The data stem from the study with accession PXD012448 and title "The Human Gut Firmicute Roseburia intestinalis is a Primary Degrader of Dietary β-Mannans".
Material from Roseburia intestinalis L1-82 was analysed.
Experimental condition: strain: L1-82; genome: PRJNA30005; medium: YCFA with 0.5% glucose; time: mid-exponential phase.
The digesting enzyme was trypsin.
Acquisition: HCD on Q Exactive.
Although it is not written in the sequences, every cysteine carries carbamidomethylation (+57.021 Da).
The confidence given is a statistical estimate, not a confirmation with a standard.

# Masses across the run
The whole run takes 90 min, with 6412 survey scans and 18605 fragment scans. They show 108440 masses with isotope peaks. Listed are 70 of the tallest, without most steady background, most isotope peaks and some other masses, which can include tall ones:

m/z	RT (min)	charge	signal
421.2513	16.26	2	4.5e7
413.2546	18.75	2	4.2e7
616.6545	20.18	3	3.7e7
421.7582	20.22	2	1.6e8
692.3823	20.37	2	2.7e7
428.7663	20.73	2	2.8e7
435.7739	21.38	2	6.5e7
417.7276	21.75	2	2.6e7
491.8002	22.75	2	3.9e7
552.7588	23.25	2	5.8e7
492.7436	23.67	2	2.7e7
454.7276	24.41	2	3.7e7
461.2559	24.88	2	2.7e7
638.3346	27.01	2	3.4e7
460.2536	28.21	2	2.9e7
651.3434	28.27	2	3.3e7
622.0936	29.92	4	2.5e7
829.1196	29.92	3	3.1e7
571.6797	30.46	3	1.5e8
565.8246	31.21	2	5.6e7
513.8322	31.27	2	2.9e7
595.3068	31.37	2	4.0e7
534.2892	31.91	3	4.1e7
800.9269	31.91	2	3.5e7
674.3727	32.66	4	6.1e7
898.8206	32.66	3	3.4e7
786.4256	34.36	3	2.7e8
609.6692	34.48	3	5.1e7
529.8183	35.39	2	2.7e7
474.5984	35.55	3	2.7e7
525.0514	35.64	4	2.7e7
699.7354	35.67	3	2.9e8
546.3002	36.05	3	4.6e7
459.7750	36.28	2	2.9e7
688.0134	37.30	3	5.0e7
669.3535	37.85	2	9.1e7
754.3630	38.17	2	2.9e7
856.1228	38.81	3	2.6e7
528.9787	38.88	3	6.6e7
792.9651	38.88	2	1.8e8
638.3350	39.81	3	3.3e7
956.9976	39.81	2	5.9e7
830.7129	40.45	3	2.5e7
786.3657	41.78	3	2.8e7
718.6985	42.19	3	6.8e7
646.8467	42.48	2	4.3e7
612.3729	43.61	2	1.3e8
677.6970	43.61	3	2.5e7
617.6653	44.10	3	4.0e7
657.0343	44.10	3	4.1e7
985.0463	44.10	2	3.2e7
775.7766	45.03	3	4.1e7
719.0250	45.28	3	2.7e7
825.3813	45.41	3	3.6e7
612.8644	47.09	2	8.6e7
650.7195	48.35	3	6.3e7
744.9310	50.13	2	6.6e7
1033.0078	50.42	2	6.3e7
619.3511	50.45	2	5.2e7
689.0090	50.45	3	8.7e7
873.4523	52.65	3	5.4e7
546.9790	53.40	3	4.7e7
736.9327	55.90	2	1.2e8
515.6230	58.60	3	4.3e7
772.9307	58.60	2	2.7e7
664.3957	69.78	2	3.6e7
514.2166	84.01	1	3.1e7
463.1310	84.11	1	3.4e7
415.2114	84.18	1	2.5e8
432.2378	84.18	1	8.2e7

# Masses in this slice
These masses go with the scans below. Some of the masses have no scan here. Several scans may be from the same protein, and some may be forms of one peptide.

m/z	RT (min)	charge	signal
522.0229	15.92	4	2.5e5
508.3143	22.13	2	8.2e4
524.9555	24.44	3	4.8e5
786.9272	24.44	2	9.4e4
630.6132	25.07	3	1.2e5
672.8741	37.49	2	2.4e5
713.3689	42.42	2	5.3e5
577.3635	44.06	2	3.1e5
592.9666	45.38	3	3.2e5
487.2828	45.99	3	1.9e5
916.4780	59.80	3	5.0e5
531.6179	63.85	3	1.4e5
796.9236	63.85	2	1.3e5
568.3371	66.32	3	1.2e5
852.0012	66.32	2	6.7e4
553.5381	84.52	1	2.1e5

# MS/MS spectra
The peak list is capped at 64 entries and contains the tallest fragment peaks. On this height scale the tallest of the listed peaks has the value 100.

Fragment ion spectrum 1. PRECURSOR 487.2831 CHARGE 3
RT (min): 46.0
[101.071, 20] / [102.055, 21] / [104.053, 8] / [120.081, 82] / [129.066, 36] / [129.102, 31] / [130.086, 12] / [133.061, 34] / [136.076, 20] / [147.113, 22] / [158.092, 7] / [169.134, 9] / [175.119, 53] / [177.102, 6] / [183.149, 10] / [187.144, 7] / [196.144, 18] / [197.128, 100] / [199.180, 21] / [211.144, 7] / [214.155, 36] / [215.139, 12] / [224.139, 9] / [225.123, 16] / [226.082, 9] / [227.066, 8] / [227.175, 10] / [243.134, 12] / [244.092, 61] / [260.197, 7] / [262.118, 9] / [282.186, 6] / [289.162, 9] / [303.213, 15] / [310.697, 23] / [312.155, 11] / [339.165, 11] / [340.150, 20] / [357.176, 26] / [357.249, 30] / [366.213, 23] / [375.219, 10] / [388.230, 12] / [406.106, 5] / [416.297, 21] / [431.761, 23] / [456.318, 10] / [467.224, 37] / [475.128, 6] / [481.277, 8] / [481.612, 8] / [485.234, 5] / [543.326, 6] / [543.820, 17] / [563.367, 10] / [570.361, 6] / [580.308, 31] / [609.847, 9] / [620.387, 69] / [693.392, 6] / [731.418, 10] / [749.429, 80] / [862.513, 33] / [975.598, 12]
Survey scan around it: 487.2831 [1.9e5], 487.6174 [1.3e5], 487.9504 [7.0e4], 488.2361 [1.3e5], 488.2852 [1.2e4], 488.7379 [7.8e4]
What it could be: {"QIDQLLEGFLKR": "very high, 99%"}
Protein: Beta-lactamase (ROSINTL182_09565, C7GHZ3)
Peaks accounted for: 101.071 [a1] | 102.055 [E immonium] | 120.081 [F immonium] | 158.092 [y1-17] | 175.119 [y1] | 199.180 [int(LL-28)] | 214.155 [a2] | 215.139 [int(LE-28)] | 224.139 [b2-18] | 225.123 [b2-17] | 227.175 [int(LL)] | 243.134 [int(LE)] | 244.092 [int(DQ)] | 282.186 [y4^2] | 303.213 [y2] | 310.697 [y5^2] | 339.165 [b3-18] | 340.150 [b3-17] | 357.176 [b3] | 366.213 [y6-18^2] | 375.219 [y6^2] | 416.297 [y3] | 431.761 [y7^2] | 467.224 [b4-18] | 481.277 [prec-18^3] | 481.612 [prec-18^3 iso1] | 485.234 [b4] | 543.326 [y9-18^2] | 543.820 [y9-17^2] | 563.367 [y4] | 580.308 [b5-18] | 609.847 [y10^2] | 620.387 [y5] | 693.392 [b6-18] | 731.418 [y6-18] | 749.429 [y6] | 862.513 [y7] | 975.598 [y8]

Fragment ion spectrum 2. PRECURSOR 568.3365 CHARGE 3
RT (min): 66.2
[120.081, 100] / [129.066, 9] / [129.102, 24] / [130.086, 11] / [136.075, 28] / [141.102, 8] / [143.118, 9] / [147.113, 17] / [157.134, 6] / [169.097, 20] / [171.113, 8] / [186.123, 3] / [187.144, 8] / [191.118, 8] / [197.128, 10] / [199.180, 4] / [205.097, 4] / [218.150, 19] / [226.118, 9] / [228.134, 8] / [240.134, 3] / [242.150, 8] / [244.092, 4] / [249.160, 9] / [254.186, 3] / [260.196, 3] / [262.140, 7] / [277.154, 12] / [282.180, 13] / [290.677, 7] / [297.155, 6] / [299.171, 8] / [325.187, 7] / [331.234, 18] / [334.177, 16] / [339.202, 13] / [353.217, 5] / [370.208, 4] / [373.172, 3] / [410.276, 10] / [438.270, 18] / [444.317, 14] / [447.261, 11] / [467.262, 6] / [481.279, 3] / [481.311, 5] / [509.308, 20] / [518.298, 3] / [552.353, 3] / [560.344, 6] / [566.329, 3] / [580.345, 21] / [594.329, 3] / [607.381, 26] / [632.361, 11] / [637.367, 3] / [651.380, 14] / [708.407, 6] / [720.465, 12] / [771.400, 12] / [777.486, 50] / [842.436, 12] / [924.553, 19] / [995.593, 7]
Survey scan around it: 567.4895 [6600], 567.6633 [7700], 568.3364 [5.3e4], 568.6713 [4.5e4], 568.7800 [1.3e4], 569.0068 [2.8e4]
What it could be: {"GAPAIGVAAAFGIYLLAK": "very high, 99%"}
Protein: Methylthioribose-1-phosphate isomerase (mtnA, A0AAQ2UEX2)
Peaks accounted for: 120.081 [F immonium] | 129.066 [b2] | 129.102 [y1-18] | 130.086 [y1-17] | 136.075 [Y immonium] | 141.102 [int(AP-28)] | 143.118 [int(IG-28)] | 147.113 [y1] | 169.097 [int(AP)] | 171.113 [int(IG)] | 205.097 [int(FG)] | 218.150 [y2] | 226.118 [b3] | 228.134 [int(GVA)] | 240.134 [int(APA)] | 242.150 [int(AIG)] | 249.160 [int(IY-28)] | 277.154 [int(IY)] | 282.180 [int(PAI)] | 297.155 [b4] | 299.171 [int(GVAA)] | 331.234 [y3] | 334.177 [int(GIY)] | 339.202 [int(PAIG)] | 353.217 [int(APAI)] | 438.270 [int(PAIGV)] | 444.317 [y4] | 447.261 [int(GIYL)] | 467.262 [b6] | 509.308 [int(PAIGVA)] | 566.329 [b7] | 607.381 [y5] | 637.367 [b8] | 708.407 [b9] | 720.465 [y6] | 777.486 [y7] | 924.553 [y8] | 995.593 [y9]

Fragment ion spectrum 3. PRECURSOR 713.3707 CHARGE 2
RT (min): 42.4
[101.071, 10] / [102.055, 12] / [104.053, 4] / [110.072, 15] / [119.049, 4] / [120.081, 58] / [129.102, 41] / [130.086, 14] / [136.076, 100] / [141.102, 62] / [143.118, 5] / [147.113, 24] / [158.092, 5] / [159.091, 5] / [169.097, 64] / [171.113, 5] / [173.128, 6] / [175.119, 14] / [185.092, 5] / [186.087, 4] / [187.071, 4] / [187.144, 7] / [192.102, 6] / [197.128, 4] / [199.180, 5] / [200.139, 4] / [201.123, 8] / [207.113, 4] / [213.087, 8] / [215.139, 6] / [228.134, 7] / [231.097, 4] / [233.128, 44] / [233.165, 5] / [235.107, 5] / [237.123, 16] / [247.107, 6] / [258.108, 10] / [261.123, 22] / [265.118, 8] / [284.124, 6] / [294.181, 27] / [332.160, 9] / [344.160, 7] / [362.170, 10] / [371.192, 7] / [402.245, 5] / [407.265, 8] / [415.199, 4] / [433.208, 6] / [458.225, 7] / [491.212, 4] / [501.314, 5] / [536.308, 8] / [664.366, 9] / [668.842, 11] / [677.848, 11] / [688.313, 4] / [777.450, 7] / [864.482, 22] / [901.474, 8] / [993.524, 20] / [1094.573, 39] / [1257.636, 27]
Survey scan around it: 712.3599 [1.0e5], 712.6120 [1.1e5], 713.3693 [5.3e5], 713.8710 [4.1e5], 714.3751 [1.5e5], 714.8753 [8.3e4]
What it could be: {"APYTESLQEIFK": "very high, 99%"}
Protein: Methylthioribose-1-phosphate isomerase (mtnA, A0AAQ2UEX2)
Peaks accounted for: 101.071 [Q immonium] | 102.055 [E immonium] | 120.081 [F immonium] | 129.102 [y1-18] | 130.086 [y1-17] | 136.076 [Y immonium] | 141.102 [a2] | 147.113 [y1] | 169.097 [b2] | 173.128 [int(SL-28)] | 201.123 [int(SL)] | 213.087 [int(TE-18)] | 231.097 [int(TE)] | 233.128 [int(PY-28)] | 237.123 [int(YT-28)] | 247.107 [int(YT-18)] | 258.108 [int(QE)] | 261.123 [int(PY)] | 265.118 [int(YT)] | 294.181 [y2] | 332.160 [b3] | 344.160 [int(PYT-18)] | 362.170 [int(PYT)] | 371.192 [int(LQE)] | 407.265 [y3] | 415.199 [b4-18] | 433.208 [b4] | 458.225 [int(ESLQ)] | 491.212 [int(PYTE)] | 536.308 [y4] | 664.366 [y5] | 668.842 [y11-18^2] | 677.848 [y11^2] | 777.450 [y6] | 864.482 [y7] | 993.524 [y8] | 1094.573 [y9] | 1257.636 [y10]

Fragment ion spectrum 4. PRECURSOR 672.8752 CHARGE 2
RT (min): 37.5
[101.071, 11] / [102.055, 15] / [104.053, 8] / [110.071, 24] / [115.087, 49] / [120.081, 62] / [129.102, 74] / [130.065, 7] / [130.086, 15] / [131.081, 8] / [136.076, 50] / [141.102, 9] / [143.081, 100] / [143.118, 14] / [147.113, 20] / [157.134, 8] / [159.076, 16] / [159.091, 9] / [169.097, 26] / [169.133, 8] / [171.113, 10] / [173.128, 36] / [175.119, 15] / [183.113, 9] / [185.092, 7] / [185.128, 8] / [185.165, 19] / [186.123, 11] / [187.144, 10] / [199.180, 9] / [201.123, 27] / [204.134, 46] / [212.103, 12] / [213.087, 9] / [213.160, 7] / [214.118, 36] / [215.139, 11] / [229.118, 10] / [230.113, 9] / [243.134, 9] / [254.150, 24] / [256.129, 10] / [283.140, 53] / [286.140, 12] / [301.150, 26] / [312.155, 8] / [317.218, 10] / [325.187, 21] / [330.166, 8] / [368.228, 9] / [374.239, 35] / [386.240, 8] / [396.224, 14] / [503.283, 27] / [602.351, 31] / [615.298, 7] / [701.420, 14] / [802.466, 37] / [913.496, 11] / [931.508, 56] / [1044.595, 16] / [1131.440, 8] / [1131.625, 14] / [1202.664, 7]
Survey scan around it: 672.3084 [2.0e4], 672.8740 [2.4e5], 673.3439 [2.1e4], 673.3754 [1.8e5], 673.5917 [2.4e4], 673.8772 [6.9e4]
What it could be: {"AAASIETVVEGIGK": "very high, 99%"}
Protein: Methyl-accepting chemotaxis protein IV (tap_2, C7GFZ6)
Peaks accounted for: 102.055 [E immonium] | 115.087 [a2] | 129.102 [y1-18] | 130.086 [y1-17] | 131.081 [int(AS-28)] | 143.081 [b2] | 143.118 [int(GI-28)] | 147.113 [y1] | 159.076 [int(AS)] | 171.113 [int(GI)] | 173.128 [int(SI-28)] | 183.113 [int(SI-18)] | 186.123 [a3] | 201.123 [int(SI)] | 204.134 [y2] | 212.103 [int(AAS-18)] | 214.118 [b3] | 215.139 [int(IE-28)] | 229.118 [int(VE)] | 230.113 [int(AAS)] | 243.134 [int(IE)] | 283.140 [b4-18] | 286.140 [int(VEG)] | 301.150 [b4] | 312.155 [int(SIE-18)] | 317.218 [y3] | 330.166 [int(SIE)] | 374.239 [y4] | 396.224 [b5-18] | 503.283 [y5] | 602.351 [y6] | 701.420 [y7] | 802.466 [y8] | 913.496 [y9-18] | 931.508 [y9] | 1044.595 [y10] | 1131.625 [y11] | 1202.664 [y12]

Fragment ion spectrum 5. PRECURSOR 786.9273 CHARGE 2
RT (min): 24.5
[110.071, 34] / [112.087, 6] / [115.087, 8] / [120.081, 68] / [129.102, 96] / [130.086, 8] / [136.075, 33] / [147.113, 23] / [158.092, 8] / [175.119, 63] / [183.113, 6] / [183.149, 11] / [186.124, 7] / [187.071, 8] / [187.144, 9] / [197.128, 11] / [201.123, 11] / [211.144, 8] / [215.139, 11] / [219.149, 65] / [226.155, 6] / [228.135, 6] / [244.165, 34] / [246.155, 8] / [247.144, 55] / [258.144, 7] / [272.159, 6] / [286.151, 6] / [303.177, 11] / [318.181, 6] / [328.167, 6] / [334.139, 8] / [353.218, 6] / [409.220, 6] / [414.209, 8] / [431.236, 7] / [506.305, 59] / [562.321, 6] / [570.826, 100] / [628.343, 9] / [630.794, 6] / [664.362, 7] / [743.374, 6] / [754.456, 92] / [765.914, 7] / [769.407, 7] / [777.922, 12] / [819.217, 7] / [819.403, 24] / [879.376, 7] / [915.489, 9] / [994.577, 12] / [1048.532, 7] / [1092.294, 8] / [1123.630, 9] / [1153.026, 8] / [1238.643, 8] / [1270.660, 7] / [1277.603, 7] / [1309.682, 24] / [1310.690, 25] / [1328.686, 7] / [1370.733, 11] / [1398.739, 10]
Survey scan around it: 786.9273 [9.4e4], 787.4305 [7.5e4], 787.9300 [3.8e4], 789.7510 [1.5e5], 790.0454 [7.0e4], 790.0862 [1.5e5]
What it could be: {"VFADETRPLLQGAR": "very high, 99%"}
Protein: Methylthioribose-1-phosphate isomerase (mtnA, A0AAQ2UEX2)
Peaks accounted for: 112.087 [R-17 immonium] | 120.081 [F immonium] | 158.092 [y1-17] | 175.119 [y1] | 183.149 [int(PL-28)] | 187.071 [int(AD)] | 211.144 [int(PL)] | 219.149 [a2] | 246.155 [y2] | 247.144 [b2] | 286.151 [y3-17] | 303.177 [y3] | 318.181 [b3] | 334.139 [int(FAD)] | 414.209 [y4-17] | 431.236 [y4] | 506.305 [y9^2] | 562.321 [y10-17^2] | 570.826 [y10^2] | 628.343 [y11^2] | 754.456 [y7] | 777.922 [prec-18^2] | 819.403 [b7] | 994.577 [y9-17] | 1123.630 [y10-17] | 1238.643 [y11-17] | 1309.682 [b12-18] | 1310.690 [b12-18 iso1] | 1370.733 [a13] | 1398.739 [b13]

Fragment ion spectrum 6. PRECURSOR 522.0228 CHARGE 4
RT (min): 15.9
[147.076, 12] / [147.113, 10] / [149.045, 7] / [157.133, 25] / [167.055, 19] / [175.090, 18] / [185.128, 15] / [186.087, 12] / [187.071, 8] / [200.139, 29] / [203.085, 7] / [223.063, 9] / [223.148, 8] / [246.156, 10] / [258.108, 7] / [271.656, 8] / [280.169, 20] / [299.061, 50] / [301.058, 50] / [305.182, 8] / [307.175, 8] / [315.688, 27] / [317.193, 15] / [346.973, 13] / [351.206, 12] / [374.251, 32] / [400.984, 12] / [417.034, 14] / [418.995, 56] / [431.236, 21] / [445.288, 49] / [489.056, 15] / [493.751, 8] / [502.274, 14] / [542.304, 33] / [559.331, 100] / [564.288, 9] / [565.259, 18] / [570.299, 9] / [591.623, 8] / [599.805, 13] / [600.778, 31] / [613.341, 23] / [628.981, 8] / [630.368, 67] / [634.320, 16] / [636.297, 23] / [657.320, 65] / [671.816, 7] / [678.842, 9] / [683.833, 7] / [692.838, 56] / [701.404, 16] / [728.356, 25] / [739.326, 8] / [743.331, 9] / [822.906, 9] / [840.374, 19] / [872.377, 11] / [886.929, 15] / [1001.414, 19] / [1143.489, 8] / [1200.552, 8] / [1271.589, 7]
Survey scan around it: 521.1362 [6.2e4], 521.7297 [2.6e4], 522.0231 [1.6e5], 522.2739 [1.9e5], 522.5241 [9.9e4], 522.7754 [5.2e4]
What it could be: unknown

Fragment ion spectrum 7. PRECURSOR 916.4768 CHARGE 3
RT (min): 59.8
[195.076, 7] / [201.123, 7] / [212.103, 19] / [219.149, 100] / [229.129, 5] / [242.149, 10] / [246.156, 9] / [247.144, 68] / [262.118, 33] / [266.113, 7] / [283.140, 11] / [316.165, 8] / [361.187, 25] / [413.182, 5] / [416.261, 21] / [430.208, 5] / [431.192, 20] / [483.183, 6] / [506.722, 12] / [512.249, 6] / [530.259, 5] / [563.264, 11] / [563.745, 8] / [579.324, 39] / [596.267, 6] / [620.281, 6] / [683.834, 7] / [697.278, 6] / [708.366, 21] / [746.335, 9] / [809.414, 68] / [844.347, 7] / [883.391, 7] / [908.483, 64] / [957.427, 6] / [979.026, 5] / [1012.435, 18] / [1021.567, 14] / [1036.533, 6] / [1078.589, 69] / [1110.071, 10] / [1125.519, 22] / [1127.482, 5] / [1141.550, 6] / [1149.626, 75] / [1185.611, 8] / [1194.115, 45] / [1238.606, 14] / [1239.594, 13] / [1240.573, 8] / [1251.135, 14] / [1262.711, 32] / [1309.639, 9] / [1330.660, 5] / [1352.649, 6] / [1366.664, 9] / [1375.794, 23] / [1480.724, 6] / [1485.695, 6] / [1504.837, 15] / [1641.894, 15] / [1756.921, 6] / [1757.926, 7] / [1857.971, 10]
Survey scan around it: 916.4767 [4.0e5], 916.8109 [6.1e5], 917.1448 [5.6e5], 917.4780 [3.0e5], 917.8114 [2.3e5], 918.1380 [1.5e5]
What it could be: {"VFNPAFDVTDHELIAGIVTEYGIAR": "very high, 99%"}
Protein: Methylthioribose-1-phosphate isomerase (mtnA, A0AAQ2UEX2)
Peaks accounted for: 201.123 [int(VT)] | 212.103 [int(NP)] | 219.149 [a2] | 242.149 [int(IAG)] | 246.156 [y2] | 247.144 [b2] | 262.118 [int(FN)] | 283.140 [int(NPA)] | 316.165 [int(PAF)] | 361.187 [b3] | 416.261 [y4] | 430.208 [int(FNPA)] | 431.192 [int(PAFD)] | 483.183 [int(TDHE)] | 512.249 [b5-17] | 530.259 [int(PAFDV)] | 579.324 [y5] | 708.366 [y6] | 809.414 [y7] | 908.483 [y8] | 979.026 [y18^2] | 1021.567 [y9] | 1036.533 [y19^2] | 1078.589 [y10] | 1110.071 [y20^2] | 1149.626 [y11] | 1185.611 [y22-17^2] | 1194.115 [y22^2] | 1251.135 [y23^2] | 1262.711 [y12] | 1375.794 [y13] | 1485.695 [b13] | 1504.837 [y14] | 1641.894 [y15] | 1756.921 [y16] | 1757.926 [y16 iso1] | 1857.971 [y17]

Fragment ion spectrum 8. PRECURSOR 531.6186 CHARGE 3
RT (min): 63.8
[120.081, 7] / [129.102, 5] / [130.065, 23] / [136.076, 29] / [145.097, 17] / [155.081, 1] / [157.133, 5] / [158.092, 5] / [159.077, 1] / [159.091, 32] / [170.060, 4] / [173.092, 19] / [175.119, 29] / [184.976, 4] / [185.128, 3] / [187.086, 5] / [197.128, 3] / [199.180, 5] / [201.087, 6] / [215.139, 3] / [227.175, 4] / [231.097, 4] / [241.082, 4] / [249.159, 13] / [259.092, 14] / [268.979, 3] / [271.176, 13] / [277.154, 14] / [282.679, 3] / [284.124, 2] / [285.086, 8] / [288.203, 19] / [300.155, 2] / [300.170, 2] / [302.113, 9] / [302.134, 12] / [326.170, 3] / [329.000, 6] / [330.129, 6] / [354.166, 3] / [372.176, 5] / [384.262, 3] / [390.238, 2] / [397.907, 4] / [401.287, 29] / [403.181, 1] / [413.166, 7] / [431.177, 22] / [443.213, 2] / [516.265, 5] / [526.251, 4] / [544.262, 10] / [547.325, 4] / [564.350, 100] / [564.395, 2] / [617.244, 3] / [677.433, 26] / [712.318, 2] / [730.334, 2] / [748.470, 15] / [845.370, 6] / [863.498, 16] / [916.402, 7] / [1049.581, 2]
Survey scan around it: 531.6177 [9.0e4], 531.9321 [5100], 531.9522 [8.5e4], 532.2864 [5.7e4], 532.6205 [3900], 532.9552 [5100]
What it could be: {"TAEEIWDAIYLLR": "very high, 99%"}
Protein: Methylthioribose-1-phosphate isomerase (mtnA, A0AAQ2UEX2)
Peaks accounted for: 136.076 [Y immonium] | 145.097 [a2] | 155.081 [b2-18] | 157.133 [int(AI-28)] | 158.092 [y1-17] | 159.091 [W immonium] | 173.092 [b2] | 175.119 [y1] | 185.128 [int(AI)] | 199.180 [int(LL-28)] | 201.087 [int(AE)] | 227.175 [int(LL)] | 231.097 [int(EE-28)] | 241.082 [int(EE-18)] | 249.159 [int(IY-28)] | 259.092 [int(EE)] | 271.176 [y2-17] | 277.154 [int(IY)] | 282.679 [y4^2] | 284.124 [b3-18] | 288.203 [y2] | 300.155 [int(DAI)] | 300.170 [int(IW)] | 302.113 [int(WD)] | 302.134 [b3] | 330.129 [int(AEE)] | 354.166 [int(EEI-18)] | 372.176 [int(EEI)] | 384.262 [y3-17] | 390.238 [int(IYL)] | 401.287 [y3] | 403.181 [a4] | 413.166 [b4-18] | 431.177 [b4] | 443.213 [int(AEEI)] | 516.265 [a5] | 526.251 [b5-18] | 544.262 [b5] | 547.325 [y4-17] | 564.350 [y4] | 677.433 [y5] | 730.334 [b6] | 748.470 [y6] | 845.370 [b7] | 863.498 [y7] | 916.402 [b8] | 1049.581 [y8]

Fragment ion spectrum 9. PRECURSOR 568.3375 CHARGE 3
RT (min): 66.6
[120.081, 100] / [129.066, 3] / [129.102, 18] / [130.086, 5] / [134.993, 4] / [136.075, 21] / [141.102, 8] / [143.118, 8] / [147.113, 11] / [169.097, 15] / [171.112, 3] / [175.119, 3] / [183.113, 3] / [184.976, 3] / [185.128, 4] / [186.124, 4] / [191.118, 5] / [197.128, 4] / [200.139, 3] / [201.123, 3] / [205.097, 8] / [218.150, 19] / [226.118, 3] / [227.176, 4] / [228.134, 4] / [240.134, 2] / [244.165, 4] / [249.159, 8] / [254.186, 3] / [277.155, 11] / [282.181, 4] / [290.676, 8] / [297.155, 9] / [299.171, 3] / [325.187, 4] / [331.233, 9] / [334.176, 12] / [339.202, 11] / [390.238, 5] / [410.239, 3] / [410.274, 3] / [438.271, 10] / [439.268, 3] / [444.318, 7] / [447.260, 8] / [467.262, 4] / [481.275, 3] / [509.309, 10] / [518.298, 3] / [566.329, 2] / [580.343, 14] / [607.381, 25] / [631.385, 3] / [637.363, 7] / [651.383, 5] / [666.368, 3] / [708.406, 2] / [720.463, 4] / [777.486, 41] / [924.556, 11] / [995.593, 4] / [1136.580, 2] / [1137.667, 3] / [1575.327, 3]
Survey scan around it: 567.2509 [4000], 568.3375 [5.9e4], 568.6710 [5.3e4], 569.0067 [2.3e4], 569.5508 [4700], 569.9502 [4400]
Same precursor as scan 2 and at about the same time. Shared peaks include scan 2's y2, y3, y4, y5, y6, y7, y8 and y9.
What it could be: {"GAPAIGVAAAFGIYLLAK": "very high, 99%"}
Protein: Methylthioribose-1-phosphate isomerase (mtnA, A0AAQ2UEX2)
Peaks accounted for: 120.081 [F immonium] | 129.066 [b2] | 129.102 [y1-18] | 130.086 [y1-17] | 136.075 [Y immonium] | 141.102 [int(AP-28)] | 143.118 [int(IG-28)] | 147.113 [y1] | 169.097 [int(AP)] | 171.112 [int(IG)] | 185.128 [int(AI)] | 200.139 [y2-18] | 201.123 [y2-17] | 205.097 [int(FG)] | 218.150 [y2] | 226.118 [b3] | 227.176 [int(LL)] | 228.134 [int(GVA)] | 240.134 [int(APA)] | 249.159 [int(IY-28)] | 277.155 [int(IY)] | 282.181 [int(PAI)] | 297.155 [b4] | 299.171 [int(GVAA)] | 331.233 [y3] | 334.176 [int(GIY)] | 339.202 [int(PAIG)] | 390.238 [int(IYL)] | 410.239 [b5] | 438.271 [int(PAIGV)] | 439.268 [a6] | 444.318 [y4] | 447.260 [int(GIYL)] | 467.262 [b6] | 509.309 [int(PAIGVA)] | 566.329 [b7] | 607.381 [y5] | 637.363 [b8] | 708.406 [b9] | 720.463 [y6] | 777.486 [y7] | 924.556 [y8] | 995.593 [y9] | 1137.667 [y11]

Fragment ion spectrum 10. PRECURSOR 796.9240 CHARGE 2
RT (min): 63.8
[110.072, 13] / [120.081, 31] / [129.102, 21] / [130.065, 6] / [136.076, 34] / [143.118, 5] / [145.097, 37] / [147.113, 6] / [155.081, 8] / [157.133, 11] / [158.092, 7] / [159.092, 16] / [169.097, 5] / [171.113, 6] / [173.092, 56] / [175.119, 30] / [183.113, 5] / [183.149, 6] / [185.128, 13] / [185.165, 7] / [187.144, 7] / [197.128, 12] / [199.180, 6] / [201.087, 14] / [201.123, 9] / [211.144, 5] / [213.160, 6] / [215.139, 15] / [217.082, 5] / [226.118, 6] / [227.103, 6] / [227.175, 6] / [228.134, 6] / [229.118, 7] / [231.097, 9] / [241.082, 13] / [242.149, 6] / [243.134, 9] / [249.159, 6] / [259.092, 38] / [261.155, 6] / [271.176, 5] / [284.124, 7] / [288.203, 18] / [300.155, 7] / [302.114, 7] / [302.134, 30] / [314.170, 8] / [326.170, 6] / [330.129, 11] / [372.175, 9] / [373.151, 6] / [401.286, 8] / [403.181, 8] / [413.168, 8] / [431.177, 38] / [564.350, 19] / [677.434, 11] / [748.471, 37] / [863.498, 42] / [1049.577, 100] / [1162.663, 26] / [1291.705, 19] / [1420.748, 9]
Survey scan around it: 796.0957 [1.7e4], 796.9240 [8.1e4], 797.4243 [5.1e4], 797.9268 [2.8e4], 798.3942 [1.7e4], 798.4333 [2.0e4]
Same neutral mass as scan 8, in a different charge state and at about the same time. The peaks in common include that scan's y1, y2, y3, y4, y5, y6, y7 and y8.
What it could be: {"TAEEIWDAIYLLR": "very high, 99%"}
Protein: Methylthioribose-1-phosphate isomerase (mtnA, A0AAQ2UEX2)
Peaks accounted for: 136.076 [Y immonium] | 145.097 [a2] | 155.081 [b2-18] | 157.133 [int(AI-28)] | 158.092 [y1-17] | 159.092 [W immonium] | 173.092 [b2] | 175.119 [y1] | 185.128 [int(AI)] | 199.180 [int(LL-28)] | 201.087 [int(AE)] | 215.139 [int(EI-28)] | 227.175 [int(LL)] | 231.097 [int(EE-28)] | 241.082 [int(EE-18)] | 243.134 [int(EI)] | 259.092 [int(EE)] | 271.176 [y2-17] | 284.124 [b3-18] | 288.203 [y2] | 300.155 [int(DAI)] | 302.114 [int(WD)] | 302.134 [b3] | 330.129 [int(AEE)] | 372.175 [int(EEI)] | 373.151 [int(WDA)] | 401.286 [y3] | 403.181 [a4] | 413.168 [b4-18] | 431.177 [b4] | 564.350 [y4] | 677.434 [y5] | 748.471 [y6] | 863.498 [y7] | 1049.577 [y8] | 1162.663 [y9] | 1291.705 [y10] | 1420.748 [y11]

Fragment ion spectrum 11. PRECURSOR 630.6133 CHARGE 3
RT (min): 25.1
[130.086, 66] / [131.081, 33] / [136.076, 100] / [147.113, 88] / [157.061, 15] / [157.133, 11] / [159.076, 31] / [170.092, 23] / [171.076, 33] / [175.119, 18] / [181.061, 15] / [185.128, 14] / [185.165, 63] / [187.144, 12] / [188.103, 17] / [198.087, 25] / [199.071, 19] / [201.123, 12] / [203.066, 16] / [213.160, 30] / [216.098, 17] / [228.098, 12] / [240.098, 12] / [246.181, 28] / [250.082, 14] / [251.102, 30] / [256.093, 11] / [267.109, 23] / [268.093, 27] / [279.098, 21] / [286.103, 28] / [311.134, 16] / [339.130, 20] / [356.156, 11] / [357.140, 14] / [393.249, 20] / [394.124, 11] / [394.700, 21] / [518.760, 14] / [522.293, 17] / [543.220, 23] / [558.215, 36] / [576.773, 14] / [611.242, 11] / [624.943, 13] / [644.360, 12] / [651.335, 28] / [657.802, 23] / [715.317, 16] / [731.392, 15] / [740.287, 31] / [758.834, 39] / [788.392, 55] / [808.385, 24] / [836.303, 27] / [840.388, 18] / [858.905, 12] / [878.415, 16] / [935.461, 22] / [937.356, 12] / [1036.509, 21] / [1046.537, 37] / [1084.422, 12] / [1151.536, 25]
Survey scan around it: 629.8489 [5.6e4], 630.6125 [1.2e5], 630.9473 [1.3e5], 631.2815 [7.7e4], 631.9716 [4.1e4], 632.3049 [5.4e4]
What it could be: {"QSSASDYDTFHEEFVK": "very high, 99%"}
Protein: Methylthioribose-1-phosphate isomerase (mtnA, A0AAQ2UEX2)
Peaks accounted for: 130.086 [y1-17] | 131.081 [int(SA-28)] | 136.076 [Y immonium] | 147.113 [y1] | 159.076 [int(SA)] | 188.103 [a2] | 198.087 [b2-18] | 199.071 [b2-17] | 203.066 [int(SD)] | 216.098 [b2] | 246.181 [y2] | 251.102 [int(DY-28)] | 267.109 [int(HE)] | 279.098 [int(DY)] | 286.103 [b3-17] | 356.156 [b4-18] | 357.140 [b4-17] | 393.249 [y3] | 394.124 [int(DYD)] | 394.700 [y6^2] | 518.760 [y8^2] | 522.293 [y4] | 543.220 [int(FHEE)] | 558.215 [b6-18] | 611.242 [b11-18^2] | 651.335 [y5] | 657.802 [y10^2] | 715.317 [y11^2] | 740.287 [b13-18^2] | 758.834 [y12^2] | 788.392 [y6] | 836.303 [b8-18] | 935.461 [y7] | 937.356 [b9-18] | 1036.509 [y8] | 1084.422 [b10-18] | 1151.536 [y9]

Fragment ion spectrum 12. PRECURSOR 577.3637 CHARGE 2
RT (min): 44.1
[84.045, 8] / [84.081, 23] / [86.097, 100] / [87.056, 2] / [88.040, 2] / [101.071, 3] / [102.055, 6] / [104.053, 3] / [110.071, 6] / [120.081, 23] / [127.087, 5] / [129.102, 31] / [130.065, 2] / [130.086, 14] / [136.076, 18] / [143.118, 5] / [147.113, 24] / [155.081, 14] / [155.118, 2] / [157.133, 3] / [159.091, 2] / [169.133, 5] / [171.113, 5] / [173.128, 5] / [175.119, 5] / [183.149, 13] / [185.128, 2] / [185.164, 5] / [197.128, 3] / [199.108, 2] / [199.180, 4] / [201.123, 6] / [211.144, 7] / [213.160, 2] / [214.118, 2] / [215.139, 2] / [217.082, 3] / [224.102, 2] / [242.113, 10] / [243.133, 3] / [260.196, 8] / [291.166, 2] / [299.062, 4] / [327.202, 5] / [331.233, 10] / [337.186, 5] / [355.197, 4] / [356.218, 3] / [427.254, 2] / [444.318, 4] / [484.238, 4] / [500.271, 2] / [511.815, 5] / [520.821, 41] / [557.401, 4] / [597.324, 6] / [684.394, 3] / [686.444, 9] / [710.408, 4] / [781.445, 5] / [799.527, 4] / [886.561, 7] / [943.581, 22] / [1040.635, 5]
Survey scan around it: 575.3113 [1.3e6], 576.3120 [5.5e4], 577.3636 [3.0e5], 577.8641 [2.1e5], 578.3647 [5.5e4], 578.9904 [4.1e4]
What it could be: {"LPGSIELIALK": "very high, 99%"}
Protein: Methylthioribose-1-phosphate isomerase (mtnA, A0AAQ2UEX2)
Peaks accounted for: 84.045 [E-18 immonium] | 84.081 [K-17 immonium] | 86.097 [L/I immonium] | 102.055 [E immonium] | 127.087 [int(PG-28)] | 129.102 [y1-18] | 130.086 [y1-17] | 147.113 [y1] | 155.081 [int(PG)] | 157.133 [int(IA-28)] | 173.128 [int(SI-28)] | 183.149 [a2] | 185.128 [int(IA)] | 201.123 [int(SI)] | 211.144 [b2] | 215.139 [int(IE-28)] | 224.102 [int(PGS-18)] | 242.113 [int(PGS)] | 243.133 [int(IE)] | 260.196 [y2] | 327.202 [a4] | 331.233 [y3] | 337.186 [b4-18] | 355.197 [b4] | 356.218 [int(IEL)] | 427.254 [int(ELIA)] | 444.318 [y4] | 484.238 [int(PGSIE)] | 511.815 [y10-18^2] | 520.821 [y10^2] | 557.401 [y5] | 597.324 [b6] | 686.444 [y6] | 710.408 [b7] | 799.527 [y7] | 886.561 [y8] | 943.581 [y9] | 1040.635 [y10]

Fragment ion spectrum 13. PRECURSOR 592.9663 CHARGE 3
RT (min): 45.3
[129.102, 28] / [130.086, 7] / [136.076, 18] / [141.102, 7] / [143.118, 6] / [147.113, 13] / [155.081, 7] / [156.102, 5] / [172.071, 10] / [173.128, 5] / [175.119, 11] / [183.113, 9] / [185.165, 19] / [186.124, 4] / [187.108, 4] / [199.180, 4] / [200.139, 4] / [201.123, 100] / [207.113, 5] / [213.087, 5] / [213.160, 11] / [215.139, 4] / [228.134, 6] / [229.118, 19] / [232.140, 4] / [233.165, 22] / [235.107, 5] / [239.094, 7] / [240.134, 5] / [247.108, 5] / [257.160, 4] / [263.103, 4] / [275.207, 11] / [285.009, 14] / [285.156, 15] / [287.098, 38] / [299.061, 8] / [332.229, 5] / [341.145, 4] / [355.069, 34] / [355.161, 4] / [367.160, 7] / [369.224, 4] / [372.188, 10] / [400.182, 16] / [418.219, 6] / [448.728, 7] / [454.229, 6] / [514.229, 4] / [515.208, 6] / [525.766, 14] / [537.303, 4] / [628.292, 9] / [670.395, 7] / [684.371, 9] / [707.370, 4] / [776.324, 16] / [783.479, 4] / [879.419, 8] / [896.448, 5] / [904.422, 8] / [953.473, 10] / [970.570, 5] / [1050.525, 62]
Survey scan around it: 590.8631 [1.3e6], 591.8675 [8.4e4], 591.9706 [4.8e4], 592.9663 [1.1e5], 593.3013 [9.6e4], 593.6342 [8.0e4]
What it could be: {"DLDGNLVPGPDFFDKK": "very high, 99%"}
Protein: Beta-lactamase (ROSINTL182_09565, C7GHZ3)
Peaks accounted for: 129.102 [y1-18] | 130.086 [y1-17] | 147.113 [y1] | 187.108 [y3-17^2] | 201.123 [a2] | 229.118 [b2] | 275.207 [y2] | 285.156 [int(GNL)] | 287.098 [int(DGN)] | 367.160 [int(PGPD)] | 400.182 [int(LDGN)] | 448.728 [y7^2] | 514.229 [int(PGPDF)] | 515.208 [b5] | 525.766 [y9^2] | 537.303 [y4] | 628.292 [b6] | 684.371 [y5] | 879.419 [y7-17] | 896.448 [y7] | 953.473 [y8] | 1050.525 [y9]

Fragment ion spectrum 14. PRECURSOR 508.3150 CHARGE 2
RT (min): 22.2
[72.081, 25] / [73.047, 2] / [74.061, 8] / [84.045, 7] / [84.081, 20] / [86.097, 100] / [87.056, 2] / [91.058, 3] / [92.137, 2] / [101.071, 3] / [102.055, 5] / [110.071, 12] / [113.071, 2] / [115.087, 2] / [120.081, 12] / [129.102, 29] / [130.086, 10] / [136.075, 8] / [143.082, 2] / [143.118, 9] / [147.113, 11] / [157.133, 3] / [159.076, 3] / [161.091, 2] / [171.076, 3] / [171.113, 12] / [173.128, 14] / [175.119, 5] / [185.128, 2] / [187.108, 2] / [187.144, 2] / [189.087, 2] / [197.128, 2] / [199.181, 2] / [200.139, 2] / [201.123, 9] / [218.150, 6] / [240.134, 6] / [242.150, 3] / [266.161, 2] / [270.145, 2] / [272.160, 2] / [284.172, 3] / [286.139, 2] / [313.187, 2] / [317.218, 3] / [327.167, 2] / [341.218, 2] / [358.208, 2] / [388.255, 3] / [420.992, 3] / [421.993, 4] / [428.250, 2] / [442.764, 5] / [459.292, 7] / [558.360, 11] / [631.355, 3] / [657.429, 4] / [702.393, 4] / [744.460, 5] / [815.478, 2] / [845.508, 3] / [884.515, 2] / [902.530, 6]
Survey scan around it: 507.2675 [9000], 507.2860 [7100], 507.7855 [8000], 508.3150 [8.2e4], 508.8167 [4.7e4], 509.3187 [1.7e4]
What it could be: {"IGTSVVAAVAK": "very high, 99%"}
Protein: Methylthioribose-1-phosphate isomerase (mtnA, A0AAQ2UEX2)
Peaks accounted for: 72.081 [V immonium] | 74.061 [T immonium] | 84.081 [K-17 immonium] | 86.097 [L/I immonium] | 115.087 [int(AA-28)] | 129.102 [y1-18] | 130.086 [y1-17] | 143.082 [int(AA)] | 143.118 [a2] | 147.113 [y1] | 159.076 [int(GT)] | 161.091 [int(TS-28)] | 171.076 [int(TS-18)] | 171.113 [b2] | 187.108 [int(SV)] | 189.087 [int(TS)] | 200.139 [y2-18] | 201.123 [y2-17] | 218.150 [y2] | 242.150 [int(VAA)] | 272.160 [b3] | 313.187 [int(AAVA)] | 317.218 [y3] | 341.218 [int(VVAA)] | 388.255 [y4] | 442.764 [y10-18^2] | 459.292 [y5] | 558.360 [y6] | 657.429 [y7] | 744.460 [y8] | 845.508 [y9] | 884.515 [y10-18] | 902.530 [y10]

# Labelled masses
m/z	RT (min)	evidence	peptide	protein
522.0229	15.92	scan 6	unknown	-
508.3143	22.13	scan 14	IGTSVVAAVAK	mtnA
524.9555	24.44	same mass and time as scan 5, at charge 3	VFADETRPLLQGAR	mtnA
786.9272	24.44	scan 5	VFADETRPLLQGAR	mtnA
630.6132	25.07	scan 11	QSSASDYDTFHEEFVK	mtnA
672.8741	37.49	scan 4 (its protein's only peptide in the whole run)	AAASIETVVEGIGK	Methyl-accepting chemotaxis protein IV (C7GFZ6) (rests on one peptide)
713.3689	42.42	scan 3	APYTESLQEIFK	mtnA
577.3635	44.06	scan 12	LPGSIELIALK	mtnA
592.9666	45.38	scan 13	DLDGNLVPGPDFFDKK	Beta-lactamase (C7GHZ3)
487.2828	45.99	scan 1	QIDQLLEGFLKR	Beta-lactamase (C7GHZ3)
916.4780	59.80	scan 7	VFNPAFDVTDHELIAGIVTEYGIAR	mtnA
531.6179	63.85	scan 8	TAEEIWDAIYLLR	mtnA
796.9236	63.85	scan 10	TAEEIWDAIYLLR	mtnA
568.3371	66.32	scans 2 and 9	GAPAIGVAAAFGIYLLAK	mtnA
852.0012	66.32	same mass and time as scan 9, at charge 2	GAPAIGVAAAFGIYLLAK	mtnA
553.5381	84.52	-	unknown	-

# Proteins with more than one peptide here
- Scans 1 and 13: 2 peptides of Beta-lactamase (ROSINTL182_09565, C7GHZ3). These scans cover residues 11-22 and 241-256 of its 392 residues.
- Scans 2, 3, 5, 7, 8, 9, 10, 11, 12 and 14: 8 peptides of Methylthioribose-1-phosphate isomerase (mtnA, A0AAQ2UEX2). These scans cover residues 37-60, 63-96, 202-215, 265-275 and 326-362 of its 370 residues.